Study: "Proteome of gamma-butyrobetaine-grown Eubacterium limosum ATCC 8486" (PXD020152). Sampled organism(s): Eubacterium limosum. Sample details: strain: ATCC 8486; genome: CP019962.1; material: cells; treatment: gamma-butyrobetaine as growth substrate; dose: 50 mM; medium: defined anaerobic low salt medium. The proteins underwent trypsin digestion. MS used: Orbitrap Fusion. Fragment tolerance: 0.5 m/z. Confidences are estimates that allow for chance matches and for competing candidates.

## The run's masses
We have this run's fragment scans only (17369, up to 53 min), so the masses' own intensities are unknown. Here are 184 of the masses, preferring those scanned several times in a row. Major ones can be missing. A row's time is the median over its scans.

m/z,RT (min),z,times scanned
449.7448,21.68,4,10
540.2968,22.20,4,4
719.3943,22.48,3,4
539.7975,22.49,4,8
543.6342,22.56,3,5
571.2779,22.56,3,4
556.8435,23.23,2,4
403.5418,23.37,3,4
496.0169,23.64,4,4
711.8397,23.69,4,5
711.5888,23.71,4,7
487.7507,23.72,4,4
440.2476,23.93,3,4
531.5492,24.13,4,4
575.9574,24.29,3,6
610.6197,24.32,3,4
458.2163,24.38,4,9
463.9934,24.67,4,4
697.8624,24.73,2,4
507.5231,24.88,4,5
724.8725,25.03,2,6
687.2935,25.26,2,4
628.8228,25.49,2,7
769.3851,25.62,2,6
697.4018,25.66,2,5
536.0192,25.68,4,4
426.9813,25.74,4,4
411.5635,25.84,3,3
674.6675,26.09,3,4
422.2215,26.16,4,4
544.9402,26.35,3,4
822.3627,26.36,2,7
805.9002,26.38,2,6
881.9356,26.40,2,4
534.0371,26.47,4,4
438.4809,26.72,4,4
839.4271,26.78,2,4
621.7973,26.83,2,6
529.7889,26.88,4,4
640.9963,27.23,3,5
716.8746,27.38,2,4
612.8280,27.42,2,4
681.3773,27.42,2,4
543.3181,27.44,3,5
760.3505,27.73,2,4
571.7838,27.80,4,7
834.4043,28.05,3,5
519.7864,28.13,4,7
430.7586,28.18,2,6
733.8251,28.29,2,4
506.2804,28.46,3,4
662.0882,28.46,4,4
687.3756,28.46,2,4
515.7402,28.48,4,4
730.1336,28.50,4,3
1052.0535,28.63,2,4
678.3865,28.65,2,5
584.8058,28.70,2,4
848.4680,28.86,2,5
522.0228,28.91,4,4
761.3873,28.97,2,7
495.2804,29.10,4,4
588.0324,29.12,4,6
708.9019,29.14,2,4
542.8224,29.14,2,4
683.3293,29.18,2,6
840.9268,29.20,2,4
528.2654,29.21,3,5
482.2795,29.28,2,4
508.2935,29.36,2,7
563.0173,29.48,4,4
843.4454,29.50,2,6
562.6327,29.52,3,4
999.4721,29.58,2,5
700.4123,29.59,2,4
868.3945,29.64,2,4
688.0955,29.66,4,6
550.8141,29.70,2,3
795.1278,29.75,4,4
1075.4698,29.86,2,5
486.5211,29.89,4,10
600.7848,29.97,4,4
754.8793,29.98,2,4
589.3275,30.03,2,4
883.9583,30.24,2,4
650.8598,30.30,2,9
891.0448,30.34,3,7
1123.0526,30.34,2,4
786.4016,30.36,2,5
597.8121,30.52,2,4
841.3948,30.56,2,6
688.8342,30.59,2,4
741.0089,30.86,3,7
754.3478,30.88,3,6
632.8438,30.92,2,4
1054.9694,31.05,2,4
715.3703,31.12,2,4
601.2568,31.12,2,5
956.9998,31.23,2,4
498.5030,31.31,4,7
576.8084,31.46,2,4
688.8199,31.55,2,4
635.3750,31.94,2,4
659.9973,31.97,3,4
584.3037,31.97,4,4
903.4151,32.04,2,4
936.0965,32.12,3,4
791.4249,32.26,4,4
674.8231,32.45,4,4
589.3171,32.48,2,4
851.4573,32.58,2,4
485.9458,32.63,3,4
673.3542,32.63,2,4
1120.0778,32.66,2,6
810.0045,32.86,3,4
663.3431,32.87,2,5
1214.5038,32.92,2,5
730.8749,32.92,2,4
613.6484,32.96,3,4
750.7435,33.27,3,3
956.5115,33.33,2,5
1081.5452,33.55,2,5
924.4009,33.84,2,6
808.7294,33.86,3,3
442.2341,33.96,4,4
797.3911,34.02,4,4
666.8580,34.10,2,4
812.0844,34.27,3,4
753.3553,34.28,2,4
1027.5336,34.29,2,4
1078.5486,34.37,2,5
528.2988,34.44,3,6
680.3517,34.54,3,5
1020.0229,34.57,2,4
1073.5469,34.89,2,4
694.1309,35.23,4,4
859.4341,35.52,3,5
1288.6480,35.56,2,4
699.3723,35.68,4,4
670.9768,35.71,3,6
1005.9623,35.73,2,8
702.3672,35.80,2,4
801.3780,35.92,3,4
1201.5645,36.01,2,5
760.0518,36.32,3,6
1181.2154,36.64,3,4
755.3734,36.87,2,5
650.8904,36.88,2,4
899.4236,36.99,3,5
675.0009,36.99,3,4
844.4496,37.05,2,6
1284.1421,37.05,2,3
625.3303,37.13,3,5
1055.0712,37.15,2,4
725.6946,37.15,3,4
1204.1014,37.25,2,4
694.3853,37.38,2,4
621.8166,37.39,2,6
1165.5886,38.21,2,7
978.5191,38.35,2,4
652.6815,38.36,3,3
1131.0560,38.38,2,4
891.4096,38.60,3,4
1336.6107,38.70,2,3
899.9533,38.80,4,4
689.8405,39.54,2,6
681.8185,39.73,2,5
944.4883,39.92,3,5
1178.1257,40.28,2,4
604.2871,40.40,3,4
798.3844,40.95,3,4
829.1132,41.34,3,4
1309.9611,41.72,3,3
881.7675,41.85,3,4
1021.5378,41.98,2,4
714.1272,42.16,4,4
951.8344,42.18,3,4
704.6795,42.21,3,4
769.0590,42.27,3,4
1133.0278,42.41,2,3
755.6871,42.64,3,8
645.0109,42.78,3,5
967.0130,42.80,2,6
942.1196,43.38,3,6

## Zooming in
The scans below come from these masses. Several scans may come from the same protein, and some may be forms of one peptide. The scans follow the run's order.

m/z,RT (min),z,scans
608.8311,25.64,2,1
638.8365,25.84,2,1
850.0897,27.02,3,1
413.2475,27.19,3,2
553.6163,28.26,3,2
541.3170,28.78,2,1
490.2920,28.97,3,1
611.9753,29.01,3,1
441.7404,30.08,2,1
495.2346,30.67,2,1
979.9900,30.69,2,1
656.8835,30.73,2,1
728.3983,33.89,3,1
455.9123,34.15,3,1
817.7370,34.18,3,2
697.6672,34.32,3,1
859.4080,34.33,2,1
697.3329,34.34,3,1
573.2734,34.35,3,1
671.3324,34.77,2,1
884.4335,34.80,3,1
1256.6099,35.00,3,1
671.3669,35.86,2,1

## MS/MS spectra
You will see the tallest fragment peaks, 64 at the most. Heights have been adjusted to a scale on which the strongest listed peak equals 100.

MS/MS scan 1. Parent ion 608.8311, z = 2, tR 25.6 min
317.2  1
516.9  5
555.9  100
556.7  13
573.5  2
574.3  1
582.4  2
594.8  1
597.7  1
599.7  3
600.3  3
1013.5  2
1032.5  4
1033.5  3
Call: AISNNDTALLGK (0.90)
Ions assigned: y3 317.2, y10 1032.5, y10 2+ 516.9, b10 1013.5, parent-H2O 2+ 599.7, y10 isotope 1033.5

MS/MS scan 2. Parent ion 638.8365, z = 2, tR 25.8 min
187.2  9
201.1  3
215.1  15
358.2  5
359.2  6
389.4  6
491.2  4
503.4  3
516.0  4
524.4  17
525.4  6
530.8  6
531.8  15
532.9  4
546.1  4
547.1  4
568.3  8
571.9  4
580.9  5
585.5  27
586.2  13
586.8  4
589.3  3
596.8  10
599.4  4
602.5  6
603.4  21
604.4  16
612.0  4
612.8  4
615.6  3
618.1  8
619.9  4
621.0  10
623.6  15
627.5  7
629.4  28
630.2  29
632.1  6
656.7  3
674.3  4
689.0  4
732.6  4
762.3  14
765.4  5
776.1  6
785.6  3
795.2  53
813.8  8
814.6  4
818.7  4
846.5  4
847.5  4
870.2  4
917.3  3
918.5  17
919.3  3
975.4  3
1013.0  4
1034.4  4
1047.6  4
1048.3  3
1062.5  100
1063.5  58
Call: TISENETLLEK (0.99)
Ions assigned: y3 389.4, y5 603.4, y7 846.5, y8 975.4, y9 1062.5, y9 2+ 531.8, b2 215.1, b6 674.3, y5-H2O 585.5, y5-NH3 586.2, a2 187.2, y9 isotope 1063.5

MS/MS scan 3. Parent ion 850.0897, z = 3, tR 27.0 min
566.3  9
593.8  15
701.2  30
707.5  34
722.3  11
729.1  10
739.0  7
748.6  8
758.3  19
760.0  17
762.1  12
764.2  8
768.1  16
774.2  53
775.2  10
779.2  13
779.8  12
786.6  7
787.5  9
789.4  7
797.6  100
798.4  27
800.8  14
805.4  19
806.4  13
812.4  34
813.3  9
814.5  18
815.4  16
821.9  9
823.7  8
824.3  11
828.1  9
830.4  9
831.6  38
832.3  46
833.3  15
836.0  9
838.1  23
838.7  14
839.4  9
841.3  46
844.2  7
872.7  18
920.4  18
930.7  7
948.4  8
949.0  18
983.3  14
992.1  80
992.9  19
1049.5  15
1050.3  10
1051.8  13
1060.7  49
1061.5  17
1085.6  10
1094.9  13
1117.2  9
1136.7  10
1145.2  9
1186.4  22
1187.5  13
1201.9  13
Call: IDSIHSSITGHTLHEDLSEDTIK (0.99)
Ions assigned: y7 805.4, y8 920.4, y9 1049.5, y10 1186.4, y12 2+ 701.2, y14 2+ 797.6, y17 2+ 948.4, y18 2+ 992.1, y19 2+ 1060.7, y19 3+ 707.5, y20 2+ 1117.2, y21 3+ 774.2, y22 3+ 812.4, b5 566.3, b16 2+ 872.7, b21 2+ 1145.2, b22 2+ 1201.9, b7-H2O 722.3, parent-H2O 3+ 844.2, y9 isotope 1050.3, y10 isotope 1187.5

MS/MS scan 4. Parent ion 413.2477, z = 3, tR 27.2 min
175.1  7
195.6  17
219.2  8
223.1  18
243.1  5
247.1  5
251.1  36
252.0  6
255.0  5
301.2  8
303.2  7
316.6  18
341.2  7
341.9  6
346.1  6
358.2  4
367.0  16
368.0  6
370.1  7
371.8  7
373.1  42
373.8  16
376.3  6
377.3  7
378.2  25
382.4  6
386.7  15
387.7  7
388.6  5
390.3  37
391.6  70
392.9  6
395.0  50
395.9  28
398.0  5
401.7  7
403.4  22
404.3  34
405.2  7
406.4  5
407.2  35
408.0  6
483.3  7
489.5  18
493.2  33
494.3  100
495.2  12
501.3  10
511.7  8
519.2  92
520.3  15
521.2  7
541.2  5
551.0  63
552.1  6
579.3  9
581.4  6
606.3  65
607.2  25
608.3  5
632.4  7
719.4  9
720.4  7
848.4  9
Call: HILELLESKR (0.99)
Ions assigned: y1 175.1, y2 303.2, y3 390.3, y3 2+ 195.6, y4 519.2, y5 632.4, y5 2+ 316.6, y6 2+ 373.1, y8 2+ 494.3, y9 2+ 551.0, b2 251.1, b4 493.2, b5 606.3, b6 719.4, b7 848.4, y4-H2O 501.3, b3-H2O 346.1, a2 223.1, parent-H2O 3+ 407.2, y4 isotope 520.3, b5 isotope 607.2

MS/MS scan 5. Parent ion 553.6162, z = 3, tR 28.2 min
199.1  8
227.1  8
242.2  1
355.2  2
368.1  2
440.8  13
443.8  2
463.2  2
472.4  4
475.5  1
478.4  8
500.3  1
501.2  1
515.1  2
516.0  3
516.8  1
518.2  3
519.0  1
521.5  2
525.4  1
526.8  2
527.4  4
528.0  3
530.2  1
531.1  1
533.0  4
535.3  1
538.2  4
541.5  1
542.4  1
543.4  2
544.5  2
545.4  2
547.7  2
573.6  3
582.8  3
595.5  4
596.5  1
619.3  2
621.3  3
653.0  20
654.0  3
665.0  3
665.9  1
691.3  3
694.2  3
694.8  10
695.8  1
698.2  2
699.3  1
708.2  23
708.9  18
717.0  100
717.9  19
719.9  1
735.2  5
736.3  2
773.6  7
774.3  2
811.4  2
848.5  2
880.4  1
Call: LLQDNNLIFC[Carbamidomethyl]SHGK (0.99)
Ions assigned: y6 735.2, y9 2+ 538.2, y10 2+ 595.5, y11 2+ 653.0, y12 2+ 717.0, y13 2+ 773.6, b2 227.1, b6 698.2, a2 199.1, y12-H2O 2+ or y12-NH3 2+ 708.2, b6 isotope 699.3, y6 isotope 736.3

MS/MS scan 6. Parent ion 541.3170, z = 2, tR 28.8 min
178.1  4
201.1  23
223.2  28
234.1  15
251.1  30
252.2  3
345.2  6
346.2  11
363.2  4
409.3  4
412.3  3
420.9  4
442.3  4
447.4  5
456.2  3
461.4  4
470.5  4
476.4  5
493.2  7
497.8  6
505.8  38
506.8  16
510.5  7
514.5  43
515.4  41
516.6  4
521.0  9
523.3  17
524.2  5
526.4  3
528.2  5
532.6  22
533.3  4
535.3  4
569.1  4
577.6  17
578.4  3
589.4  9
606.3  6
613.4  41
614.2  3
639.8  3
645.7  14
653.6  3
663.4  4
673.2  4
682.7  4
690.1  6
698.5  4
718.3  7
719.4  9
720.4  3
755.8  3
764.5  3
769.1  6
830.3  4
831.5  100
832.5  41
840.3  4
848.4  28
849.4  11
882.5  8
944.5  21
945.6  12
Against scan 4, this peptide measures about 156.10 Da lighter. Shared peaks include scan 4's b2, b4, b5, b6 and b7. Moved by the same mass: that scan's y3 to 234.1 (y2 here), y4 to 363.2 (y3 here).
Call: HILELLESK (0.99)
Ions assigned: y2 234.1, y3 363.2, y5 589.4, y6 718.3, y7 831.5, y8 944.5, b2 251.1, b4 493.2, b5 606.3, b6 719.4, b7 848.4, y3-H2O 345.2, b3-H2O 346.2, a2 223.2, parent-H2O 2+ 532.6, b6 isotope 720.4, y7 isotope 832.5, b7 isotope 849.4, y8 isotope 945.6

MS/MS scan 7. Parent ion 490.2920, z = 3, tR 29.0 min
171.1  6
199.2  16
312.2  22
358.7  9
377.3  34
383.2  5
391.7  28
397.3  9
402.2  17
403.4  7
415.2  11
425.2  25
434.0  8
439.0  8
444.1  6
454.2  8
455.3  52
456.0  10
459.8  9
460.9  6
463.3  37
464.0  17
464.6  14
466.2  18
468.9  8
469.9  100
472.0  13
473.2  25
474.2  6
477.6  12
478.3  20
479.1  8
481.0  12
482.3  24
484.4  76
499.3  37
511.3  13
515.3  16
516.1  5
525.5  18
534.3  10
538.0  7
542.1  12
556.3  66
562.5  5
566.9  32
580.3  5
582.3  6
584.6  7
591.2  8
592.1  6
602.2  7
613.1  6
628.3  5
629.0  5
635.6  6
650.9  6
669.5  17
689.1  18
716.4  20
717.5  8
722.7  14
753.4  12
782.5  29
Call: RLIQLENSINIR (0.99)
Ions assigned: y3 402.2, y4 515.3, y5 602.2, y6 716.4, y6 2+ 358.7, b3 383.2, b4 511.3, b6 753.4, b6 2+ 377.3, b8 2+ 477.6, b9 2+ 534.3, b9-H2O 2+ 525.5, b10 2+ or y10-H2O 2+ 591.2, parent-H2O 3+ 484.4, y4 isotope 516.1, y6 isotope 717.5

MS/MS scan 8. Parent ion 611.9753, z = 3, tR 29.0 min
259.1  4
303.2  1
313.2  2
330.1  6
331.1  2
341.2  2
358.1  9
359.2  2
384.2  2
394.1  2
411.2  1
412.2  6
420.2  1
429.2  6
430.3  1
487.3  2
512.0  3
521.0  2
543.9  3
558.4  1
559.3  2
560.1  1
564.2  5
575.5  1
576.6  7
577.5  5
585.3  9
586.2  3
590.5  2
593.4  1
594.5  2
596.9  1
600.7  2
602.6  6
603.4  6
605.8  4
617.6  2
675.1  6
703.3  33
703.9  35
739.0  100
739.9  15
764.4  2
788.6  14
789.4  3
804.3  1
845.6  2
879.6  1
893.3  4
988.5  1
Call: SGNVAGDFLPSESELRR (0.99)
Ions assigned: y9 2+ 543.9, y10 2+ 617.6, y11 2+ 675.1, y12 2+ 703.3, y13 2+ 739.0, y14 2+ 788.6, y15 2+ 845.6, b3 259.1, b4 358.1, b5 429.2, b4 isotope 359.2, b5 isotope 430.3

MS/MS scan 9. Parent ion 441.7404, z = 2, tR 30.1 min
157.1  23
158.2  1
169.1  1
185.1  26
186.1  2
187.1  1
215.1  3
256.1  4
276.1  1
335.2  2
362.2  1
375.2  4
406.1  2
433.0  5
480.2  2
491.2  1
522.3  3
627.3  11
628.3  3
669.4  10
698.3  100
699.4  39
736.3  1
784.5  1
Call: AIAFDAFK (0.99)
Ions assigned: y5 627.3, y6 698.3, b2 185.1, b3 256.1, b7 736.3, a2 157.1, a4 375.2, y5 isotope 628.3, y6 isotope 699.4

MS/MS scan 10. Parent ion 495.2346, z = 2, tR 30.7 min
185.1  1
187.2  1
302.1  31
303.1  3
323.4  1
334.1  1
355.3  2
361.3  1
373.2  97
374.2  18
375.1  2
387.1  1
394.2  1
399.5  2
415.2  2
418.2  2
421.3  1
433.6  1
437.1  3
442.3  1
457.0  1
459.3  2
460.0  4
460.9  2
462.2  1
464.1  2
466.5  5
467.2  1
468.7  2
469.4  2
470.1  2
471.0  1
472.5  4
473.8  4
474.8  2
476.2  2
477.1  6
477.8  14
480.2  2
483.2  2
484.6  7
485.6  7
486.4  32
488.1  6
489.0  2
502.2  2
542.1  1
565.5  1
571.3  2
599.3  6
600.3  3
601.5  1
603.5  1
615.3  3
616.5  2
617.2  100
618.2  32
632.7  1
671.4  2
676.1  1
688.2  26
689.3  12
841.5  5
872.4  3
Call: ENMLEAPSV (0.99)
Ions assigned: y3 302.1, y4 373.2, y5 502.2, y6 615.3, b4 488.1, b5 617.2, b6 688.2, b8 872.4, b5-H2O 599.3, parent-H2O 2+ 486.4, y4 isotope 374.2, b4 isotope 489.0, b5 isotope 618.2, b6 isotope 689.3

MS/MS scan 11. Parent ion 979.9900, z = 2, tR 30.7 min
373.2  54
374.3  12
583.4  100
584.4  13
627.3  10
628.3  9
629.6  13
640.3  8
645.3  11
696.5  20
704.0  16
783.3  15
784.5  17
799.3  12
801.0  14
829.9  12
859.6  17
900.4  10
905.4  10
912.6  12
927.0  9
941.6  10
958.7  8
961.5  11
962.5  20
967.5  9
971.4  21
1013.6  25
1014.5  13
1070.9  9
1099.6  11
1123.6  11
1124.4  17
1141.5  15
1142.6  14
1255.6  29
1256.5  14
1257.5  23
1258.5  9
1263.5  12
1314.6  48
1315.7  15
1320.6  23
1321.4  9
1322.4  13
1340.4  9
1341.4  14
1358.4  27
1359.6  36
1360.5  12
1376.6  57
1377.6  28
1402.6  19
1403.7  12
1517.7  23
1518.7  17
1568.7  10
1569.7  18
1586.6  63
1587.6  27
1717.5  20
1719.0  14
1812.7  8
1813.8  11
Call: LQAEDFNQTESLPLPEK (0.99)
Ions assigned: y3 373.2, y5 583.4, y6 696.5, y7 783.3, y8 912.6, y9 1013.6, y10 1141.5, y11 1255.6, y12 1402.6, y13 1517.7, y15 2+ 859.6, b11 1263.5, b12 1376.6, b14 1586.6, b16 1812.7, y10-H2O 1123.6, b12-NH3 1359.6, b14-H2O 1568.7, b14-NH3 1569.7, y3 isotope 374.3, y5 isotope 584.4, y9 isotope 1014.5, y11 isotope 1256.5, b12-NH3 isotope 1360.5, b12 isotope 1377.6, y12 isotope 1403.7, y13 isotope 1518.7, b14 isotope 1587.6

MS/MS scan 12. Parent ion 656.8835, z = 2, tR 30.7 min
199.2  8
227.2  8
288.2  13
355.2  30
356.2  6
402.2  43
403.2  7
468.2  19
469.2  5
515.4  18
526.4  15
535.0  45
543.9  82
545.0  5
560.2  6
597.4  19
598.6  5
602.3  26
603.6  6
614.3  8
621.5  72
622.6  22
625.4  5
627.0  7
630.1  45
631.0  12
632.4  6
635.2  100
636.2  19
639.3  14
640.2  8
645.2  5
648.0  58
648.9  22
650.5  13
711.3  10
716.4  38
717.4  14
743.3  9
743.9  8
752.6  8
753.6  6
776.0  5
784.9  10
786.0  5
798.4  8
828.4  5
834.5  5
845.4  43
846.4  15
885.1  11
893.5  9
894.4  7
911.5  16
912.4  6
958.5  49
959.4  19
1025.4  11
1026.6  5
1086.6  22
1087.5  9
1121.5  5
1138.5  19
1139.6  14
Against scan 7, the neutral mass is about 156.10 Da lighter. The peaks in common include scan 7's y3, y4, y5 and y6. Shifted by that mass: scan 7's b3 to 227.2 (b2 here), b4 to 355.2 (b3 here), b6 to 597.4 (b5 here).
Call: LIQLENSINIR (0.99)
Ions assigned: y2 288.2, y3 402.2, y4 515.4, y5 602.3, y6 716.4, y7 845.4, y8 958.5, y9 1086.6, y9 2+ 543.9, b2 227.2, b3 355.2, b4 468.2, b5 597.4, b6 711.3, b7 798.4, b8 911.5, b9 1025.4, b10 1138.5, y7-NH3 828.4, b8-H2O 893.5, b10-NH3 1121.5, a2 199.2, parent-H2O 2+ 648.0, b3 isotope 356.2, y3 isotope 403.2, b4 isotope 469.2, b5 isotope 598.6, y6 isotope 717.4, y7 isotope 846.4, b8 isotope 912.4, y8 isotope 959.4, b9 isotope 1026.6, y9 isotope 1087.5, b10 isotope 1139.6

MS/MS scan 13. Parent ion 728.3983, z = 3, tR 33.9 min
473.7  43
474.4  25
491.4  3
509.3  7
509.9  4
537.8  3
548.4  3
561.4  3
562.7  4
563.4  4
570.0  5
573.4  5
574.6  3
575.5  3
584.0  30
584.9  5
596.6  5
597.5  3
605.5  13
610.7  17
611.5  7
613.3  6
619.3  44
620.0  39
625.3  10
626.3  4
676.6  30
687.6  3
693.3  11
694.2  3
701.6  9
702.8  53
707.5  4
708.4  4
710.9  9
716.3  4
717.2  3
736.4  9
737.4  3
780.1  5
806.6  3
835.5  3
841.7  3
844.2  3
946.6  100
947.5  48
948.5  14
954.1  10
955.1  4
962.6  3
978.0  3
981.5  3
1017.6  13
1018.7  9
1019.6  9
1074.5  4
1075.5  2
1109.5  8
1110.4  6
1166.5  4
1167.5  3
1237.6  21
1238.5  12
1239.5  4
Call: KIYGYQVENAAPLYAEILK (0.99)
Ions assigned: y5 573.4, y6 736.4, y8 946.6, y8 2+ 473.7, y9 1017.6, y9 2+ 509.3, y14 2+ 780.1, b5 625.3, b8 981.5, b9 2+ 548.4, b10 1166.5, b10 2+ 584.0, b11 1237.6, b11 2+ 619.3, b11-H2O 2+ or b11-NH3 2+ 610.7, b5 isotope 626.3, y6 isotope 737.4, y8 isotope 947.5, y9 isotope 1018.7, b10 isotope 1167.5, b11 isotope 1238.5

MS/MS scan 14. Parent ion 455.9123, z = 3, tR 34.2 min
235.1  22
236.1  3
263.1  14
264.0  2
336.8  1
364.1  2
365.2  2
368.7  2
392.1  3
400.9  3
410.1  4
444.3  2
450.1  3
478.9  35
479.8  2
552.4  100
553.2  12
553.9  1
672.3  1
Call: DFFGVKPEWLK (0.99)
Ions assigned: y5 672.3, y6 2+ 400.9, y8 2+ 478.9, y9 2+ 552.4, b2 263.1, b3 410.1, a2 235.1

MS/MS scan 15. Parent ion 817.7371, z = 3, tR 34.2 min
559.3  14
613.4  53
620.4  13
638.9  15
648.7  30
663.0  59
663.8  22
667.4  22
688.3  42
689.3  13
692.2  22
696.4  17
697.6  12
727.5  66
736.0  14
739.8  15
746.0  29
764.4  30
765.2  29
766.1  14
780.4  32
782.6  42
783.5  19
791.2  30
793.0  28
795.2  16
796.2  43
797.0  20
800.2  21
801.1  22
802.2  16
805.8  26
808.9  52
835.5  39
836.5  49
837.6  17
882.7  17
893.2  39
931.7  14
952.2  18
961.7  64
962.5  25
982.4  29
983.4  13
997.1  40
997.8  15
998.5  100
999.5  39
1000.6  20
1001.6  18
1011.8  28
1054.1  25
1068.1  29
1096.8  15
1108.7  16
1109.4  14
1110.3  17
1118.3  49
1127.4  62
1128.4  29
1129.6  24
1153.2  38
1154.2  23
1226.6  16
Call: SEELAHLSDKDVEYFEELGLK (0.99)
Ions assigned: y5 559.3, y6 688.3, y7 835.5, y8 998.5, y9 1127.4, y10 1226.6, y13 2+ 793.0, y14 2+ 836.5, y15 2+ 893.2, y16 2+ 961.7, y17 2+ 997.1, y19 2+ 1118.3, b6 667.4, b7 780.4, b9 982.4, b11 2+ 613.4, b12 2+ 663.0, b13 2+ 727.5, b14 2+ 808.9, b15 2+ 882.7, b17 2+ 1011.8, b18 2+ 1068.1, b19 2+ 1096.8, b20 2+ 1153.2, y6 isotope 689.3, b9 isotope 983.4, y8 isotope 999.5, y9 isotope 1128.4

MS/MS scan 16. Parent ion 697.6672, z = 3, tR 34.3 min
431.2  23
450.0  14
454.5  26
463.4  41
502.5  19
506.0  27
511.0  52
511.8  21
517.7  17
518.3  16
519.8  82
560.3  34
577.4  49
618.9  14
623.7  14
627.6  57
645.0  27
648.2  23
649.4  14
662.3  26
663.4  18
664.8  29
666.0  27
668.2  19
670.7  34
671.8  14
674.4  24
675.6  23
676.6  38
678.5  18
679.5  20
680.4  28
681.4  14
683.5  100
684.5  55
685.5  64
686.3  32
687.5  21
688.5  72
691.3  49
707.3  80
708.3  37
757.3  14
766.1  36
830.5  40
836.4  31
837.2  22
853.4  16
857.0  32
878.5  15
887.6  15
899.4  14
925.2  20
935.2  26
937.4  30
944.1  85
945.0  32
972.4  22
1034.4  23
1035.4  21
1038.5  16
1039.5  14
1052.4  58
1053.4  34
Call: TDRFQNYLDTEFENLGK at M+1 (0.99)
Ions assigned: y4 431.2, y5 560.3, y6 707.3, y7 836.4, y9 1052.4, y11 2+ 664.8, b5 648.2, b7 925.2, b7 2+ 463.4, b8 1038.5, b8 2+ 519.8, b9 2+ 577.4, b10 2+ 627.6, b12 2+ 766.1, b13 2+ 830.5, b14 2+ 887.6, b15 2+ 944.1, b16 2+ 972.4, y8 or y15 2+ 937.4, parent-H2O 3+ 691.3, y6 isotope 708.3, y9 isotope 1053.4

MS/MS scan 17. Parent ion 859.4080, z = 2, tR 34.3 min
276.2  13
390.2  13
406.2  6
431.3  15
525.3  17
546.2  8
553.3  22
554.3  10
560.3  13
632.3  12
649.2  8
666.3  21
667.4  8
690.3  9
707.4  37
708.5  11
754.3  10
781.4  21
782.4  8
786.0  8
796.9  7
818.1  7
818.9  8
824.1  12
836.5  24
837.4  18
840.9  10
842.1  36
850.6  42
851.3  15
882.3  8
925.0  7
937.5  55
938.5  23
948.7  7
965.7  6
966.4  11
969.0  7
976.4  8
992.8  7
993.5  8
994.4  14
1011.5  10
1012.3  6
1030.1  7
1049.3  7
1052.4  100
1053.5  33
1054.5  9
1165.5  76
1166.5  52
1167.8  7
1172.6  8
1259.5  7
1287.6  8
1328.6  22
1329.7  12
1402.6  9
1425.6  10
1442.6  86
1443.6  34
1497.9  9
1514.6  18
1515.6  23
Call: FQNYLDTEFENLGK (0.99)
Ions assigned: y4 431.3, y5 560.3, y6 707.4, y7 836.5, y8 937.5, y9 1052.4, y10 1165.5, y11 1328.6, y12 1442.6, y13 2+ 786.0, b2 276.2, b3 390.2, b4 553.3, b5 666.3, b6 781.4, b7 882.3, b8 1011.5, b10 1287.6, b12 1514.6, y6-NH3 690.3, y12-NH3 1425.6, b5-NH3 649.2, b8-H2O 993.5, b8-NH3 994.4, a4 525.3, a10 1259.5, parent-H2O 2+ 850.6, parent-NH3 2+ 851.3, b4 isotope 554.3, b5 isotope 667.4, y6 isotope 708.5, b6 isotope 782.4, y8 isotope 938.5, b8 isotope 1012.3, y9 isotope 1053.5, y10 isotope 1166.5, y11 isotope 1329.7, y12 isotope 1443.6

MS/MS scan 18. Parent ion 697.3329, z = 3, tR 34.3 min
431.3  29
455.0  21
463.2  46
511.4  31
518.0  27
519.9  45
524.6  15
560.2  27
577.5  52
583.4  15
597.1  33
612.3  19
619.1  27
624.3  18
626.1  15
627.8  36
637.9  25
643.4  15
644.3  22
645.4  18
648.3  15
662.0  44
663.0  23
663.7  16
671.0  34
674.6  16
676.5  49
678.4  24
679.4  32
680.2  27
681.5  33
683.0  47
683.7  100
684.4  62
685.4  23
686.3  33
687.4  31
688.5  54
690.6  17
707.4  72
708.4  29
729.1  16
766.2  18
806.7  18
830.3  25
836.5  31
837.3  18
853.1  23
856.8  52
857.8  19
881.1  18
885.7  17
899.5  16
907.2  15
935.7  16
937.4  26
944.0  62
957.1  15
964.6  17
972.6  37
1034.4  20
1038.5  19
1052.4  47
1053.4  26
Compared with scan 17, the neutral mass is about 372.18 Da heavier. Shared peaks include that scan's y4, y5, y6, y7 and y9. Moved by the same mass: scan 17's b2 to 648.3 (b5 here), b5 to 1038.5 (b8 here).
Call: TDRFQNYLDTEFENLGK (0.99)
Ions assigned: y4 431.3, y5 560.2, y6 707.4, y7 836.5, y9 1052.4, y10 2+ 583.4, b5 648.3, b7 2+ 463.2, b8 1038.5, b8 2+ 519.9, b9 2+ 577.5, b10 2+ 627.8, b12 2+ 766.2, b13 2+ 830.3, b15 2+ 944.0, b16 2+ 972.6, y8 or y15 2+ 937.4, y6 isotope 708.4, y7 isotope 837.3, y9 isotope 1053.4

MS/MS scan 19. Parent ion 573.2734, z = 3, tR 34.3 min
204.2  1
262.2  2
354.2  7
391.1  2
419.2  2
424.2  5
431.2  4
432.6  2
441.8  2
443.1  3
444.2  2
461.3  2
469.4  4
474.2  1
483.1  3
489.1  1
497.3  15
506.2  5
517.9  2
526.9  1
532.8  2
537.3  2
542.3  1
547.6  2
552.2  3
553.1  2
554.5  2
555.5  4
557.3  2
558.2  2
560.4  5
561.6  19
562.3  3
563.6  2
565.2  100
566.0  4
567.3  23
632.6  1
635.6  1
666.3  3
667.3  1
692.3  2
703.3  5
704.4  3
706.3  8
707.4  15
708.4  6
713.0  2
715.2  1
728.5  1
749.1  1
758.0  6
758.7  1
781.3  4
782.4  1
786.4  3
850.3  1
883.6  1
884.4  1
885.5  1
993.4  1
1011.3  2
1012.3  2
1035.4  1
Same neutral mass as scan 17, at another charge and at about the same time. Recurring here: scan 17's b5, b6, b8, y4, y5 and y6.
Call: FQNYLDTEFENLGK (0.99)
Ions assigned: y4 431.2, y5 560.4, y6 707.4, y6 2+ 354.2, y8 2+ 469.4, b5 666.3, b6 781.3, b7 2+ 441.8, b8 1011.3, b8 2+ 506.2, b12 2+ 758.0, b8-H2O 2+ 497.3, b11-H2O 2+ 692.3, parent-H2O 3+ 567.3, b5 isotope 667.3, y6 isotope 708.4, b6 isotope 782.4, b8 isotope 1012.3

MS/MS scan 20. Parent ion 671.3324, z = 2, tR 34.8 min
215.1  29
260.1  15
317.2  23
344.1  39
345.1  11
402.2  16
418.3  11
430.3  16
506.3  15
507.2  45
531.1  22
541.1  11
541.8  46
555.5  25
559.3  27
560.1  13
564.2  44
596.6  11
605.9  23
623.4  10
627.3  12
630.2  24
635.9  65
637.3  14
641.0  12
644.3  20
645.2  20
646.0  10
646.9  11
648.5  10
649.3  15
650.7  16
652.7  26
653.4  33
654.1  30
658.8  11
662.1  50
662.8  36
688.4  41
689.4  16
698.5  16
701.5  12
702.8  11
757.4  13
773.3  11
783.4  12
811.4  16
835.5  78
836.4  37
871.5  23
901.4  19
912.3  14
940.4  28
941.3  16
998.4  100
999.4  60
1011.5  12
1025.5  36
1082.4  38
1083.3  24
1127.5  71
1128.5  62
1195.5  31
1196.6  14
Compared with scan 15, the neutral mass is about 1109.54 Da lighter. The peaks in common include that scan's y5, y6, y7, y8 and y9.
Call: DVEYFEELGLK (0.99)
Ions assigned: y2 260.1, y3 317.2, y4 430.3, y5 559.3, y6 688.4, y7 835.5, y7 2+ 418.3, y8 998.4, y9 1127.5, y9 2+ 564.2, b2 215.1, b3 344.1, b4 507.2, b5 654.1, b7 912.3, b8 1025.5, b9 1082.4, b10 1195.5, parent-H2O 2+ 662.1, y6 isotope 689.4, y7 isotope 836.4, y8 isotope 999.4, b9 isotope 1083.3, y9 isotope 1128.5, b10 isotope 1196.6

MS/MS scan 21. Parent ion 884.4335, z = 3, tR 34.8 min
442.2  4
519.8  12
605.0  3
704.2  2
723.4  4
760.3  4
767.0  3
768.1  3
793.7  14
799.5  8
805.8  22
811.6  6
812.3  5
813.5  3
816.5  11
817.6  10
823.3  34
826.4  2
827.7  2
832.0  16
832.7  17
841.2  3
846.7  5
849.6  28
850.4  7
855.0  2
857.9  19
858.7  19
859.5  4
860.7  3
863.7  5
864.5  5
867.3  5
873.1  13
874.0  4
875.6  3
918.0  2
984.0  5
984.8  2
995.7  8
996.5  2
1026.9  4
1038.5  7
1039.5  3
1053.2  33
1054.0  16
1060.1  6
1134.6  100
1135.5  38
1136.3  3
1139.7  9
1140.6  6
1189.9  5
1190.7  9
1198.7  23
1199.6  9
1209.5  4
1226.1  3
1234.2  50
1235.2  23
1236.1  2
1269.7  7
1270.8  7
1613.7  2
Call: IAAQYDNMIVMFTDPDAANKPPTK (0.99)
Ions assigned: y4 442.2, y8 826.4, y10 1038.5, y10 2+ 519.8, y14 2+ 767.0, y15 2+ 816.5, y16 2+ 873.1, y18 2+ 995.7, y19 2+ 1053.2, y20 2+ 1134.6, y21 2+ 1198.7, y21 3+ 799.5, y22 2+ 1234.2, y22 3+ 823.3, y23 2+ 1269.7, b14 1613.7, y10 isotope 1039.5

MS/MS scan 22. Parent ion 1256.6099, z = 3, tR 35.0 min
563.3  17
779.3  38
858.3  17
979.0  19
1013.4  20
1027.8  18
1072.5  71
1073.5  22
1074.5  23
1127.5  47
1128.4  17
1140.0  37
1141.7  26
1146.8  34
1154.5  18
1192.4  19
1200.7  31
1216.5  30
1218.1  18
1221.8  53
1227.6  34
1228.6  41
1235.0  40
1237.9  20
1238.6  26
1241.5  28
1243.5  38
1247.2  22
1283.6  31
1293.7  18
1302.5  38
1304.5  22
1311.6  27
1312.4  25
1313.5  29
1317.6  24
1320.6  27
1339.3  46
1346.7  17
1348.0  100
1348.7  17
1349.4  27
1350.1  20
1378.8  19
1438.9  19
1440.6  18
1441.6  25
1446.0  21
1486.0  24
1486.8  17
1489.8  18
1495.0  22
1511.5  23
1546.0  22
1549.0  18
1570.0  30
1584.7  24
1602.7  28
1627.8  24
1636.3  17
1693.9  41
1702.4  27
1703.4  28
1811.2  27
Call: no peptide assigned

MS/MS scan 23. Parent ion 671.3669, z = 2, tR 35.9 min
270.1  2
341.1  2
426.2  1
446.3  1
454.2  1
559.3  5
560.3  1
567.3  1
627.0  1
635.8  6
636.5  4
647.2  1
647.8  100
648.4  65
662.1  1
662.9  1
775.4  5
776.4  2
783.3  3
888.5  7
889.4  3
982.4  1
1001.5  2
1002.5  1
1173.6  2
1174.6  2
Call: APGDILTDLGLEK (0.90)
Ions assigned: y4 446.3, y5 559.3, y7 775.4, y8 888.5, y9 1001.5, y11 1173.6, y12 2+ 635.8, b4 341.1, b6 567.3, b8 783.3, y5 isotope 560.3, y7 isotope 776.4, y8 isotope 889.4, y9 isotope 1002.5, y11 isotope 1174.6

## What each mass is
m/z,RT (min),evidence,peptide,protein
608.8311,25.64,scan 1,AISNNDTALLGK,GntR family transcriptional regulator (A0ABT5UPQ2)
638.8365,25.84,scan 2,TISENETLLEK,ATPase (A0AAC9QXL7)
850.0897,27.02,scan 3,IDSIHSSITGHTLHEDLSEDTIK,GntR family transcriptional regulator (A0ABT5UPQ2)
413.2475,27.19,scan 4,HILELLESKR,GntR family transcriptional regulator (A0ABT5UPQ2)
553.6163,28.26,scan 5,LLQDNNLIFC[Carbamidomethyl]SHGK,GntR family transcriptional regulator (A0ABT5UPQ2)
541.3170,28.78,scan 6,HILELLESK,GntR family transcriptional regulator (A0ABT5UPQ2)
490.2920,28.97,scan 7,RLIQLENSINIR,Protein-tyrosine-phosphatase (A0AAC9W364)
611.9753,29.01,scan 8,SGNVAGDFLPSESELRR,GntR family transcriptional regulator (A0ABT5UPQ2)
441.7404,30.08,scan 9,AIAFDAFK,GntR family transcriptional regulator (A0ABT5UPQ2)
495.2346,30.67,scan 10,ENMLEAPSV,Protein-tyrosine-phosphatase (A0AAC9W364)
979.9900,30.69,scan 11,LQAEDFNQTESLPLPEK,Protein-tyrosine-phosphatase (A0AAC9W364)
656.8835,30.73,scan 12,LIQLENSINIR,Protein-tyrosine-phosphatase (A0AAC9W364)
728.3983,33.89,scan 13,KIYGYQVENAAPLYAEILK,Protein-tyrosine-phosphatase (A0AAC9W364)
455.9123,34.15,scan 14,DFFGVKPEWLK,Protein-tyrosine-phosphatase (A0AAC9W364)
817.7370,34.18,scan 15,SEELAHLSDKDVEYFEELGLK,Protein-tyrosine-phosphatase (A0AAC9W364)
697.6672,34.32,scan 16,TDRFQNYLDTEFENLGK at M+1,ATPase (A0AAC9QXL7)
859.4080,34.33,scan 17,FQNYLDTEFENLGK,ATPase (A0AAC9QXL7)
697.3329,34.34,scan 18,TDRFQNYLDTEFENLGK,ATPase (A0AAC9QXL7)
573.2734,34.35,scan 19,FQNYLDTEFENLGK,ATPase (A0AAC9QXL7)
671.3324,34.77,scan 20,DVEYFEELGLK,Protein-tyrosine-phosphatase (A0AAC9W364)
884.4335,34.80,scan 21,IAAQYDNMIVMFTDPDAANKPPTK,ATPase (A0AAC9QXL7)
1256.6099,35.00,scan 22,no label,-
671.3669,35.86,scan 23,APGDILTDLGLEK,ATPase (A0AAC9QXL7)

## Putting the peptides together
- Scans 1, 3, 4, 5, 6, 8 and 9: 7 peptides of GntR family transcriptional regulator (PTZ04_11745, A0ABT5UPQ2). These scans cover residues 53-66, 172-194, 271-287, 349-356, 365-374 and 439-450 of its 483 residues.
- Scans 2, 16, 17, 18, 19, 21 and 23: 5 peptides of ATPase (B2M23_18750, A0AAC9QXL7). These scans cover residues 111-127, 234-246, 252-262 and 315-338 of its 655 residues.
- Scans 7, 10, 11, 12, 13, 14, 15 and 20: 8 peptides of Protein-tyrosine-phosphatase (B2M23_08665, A0AAC9W364). These scans cover residues 29-45, 69-80, 101-121, 175-193, 271-281 and 314-322 of its 322 residues.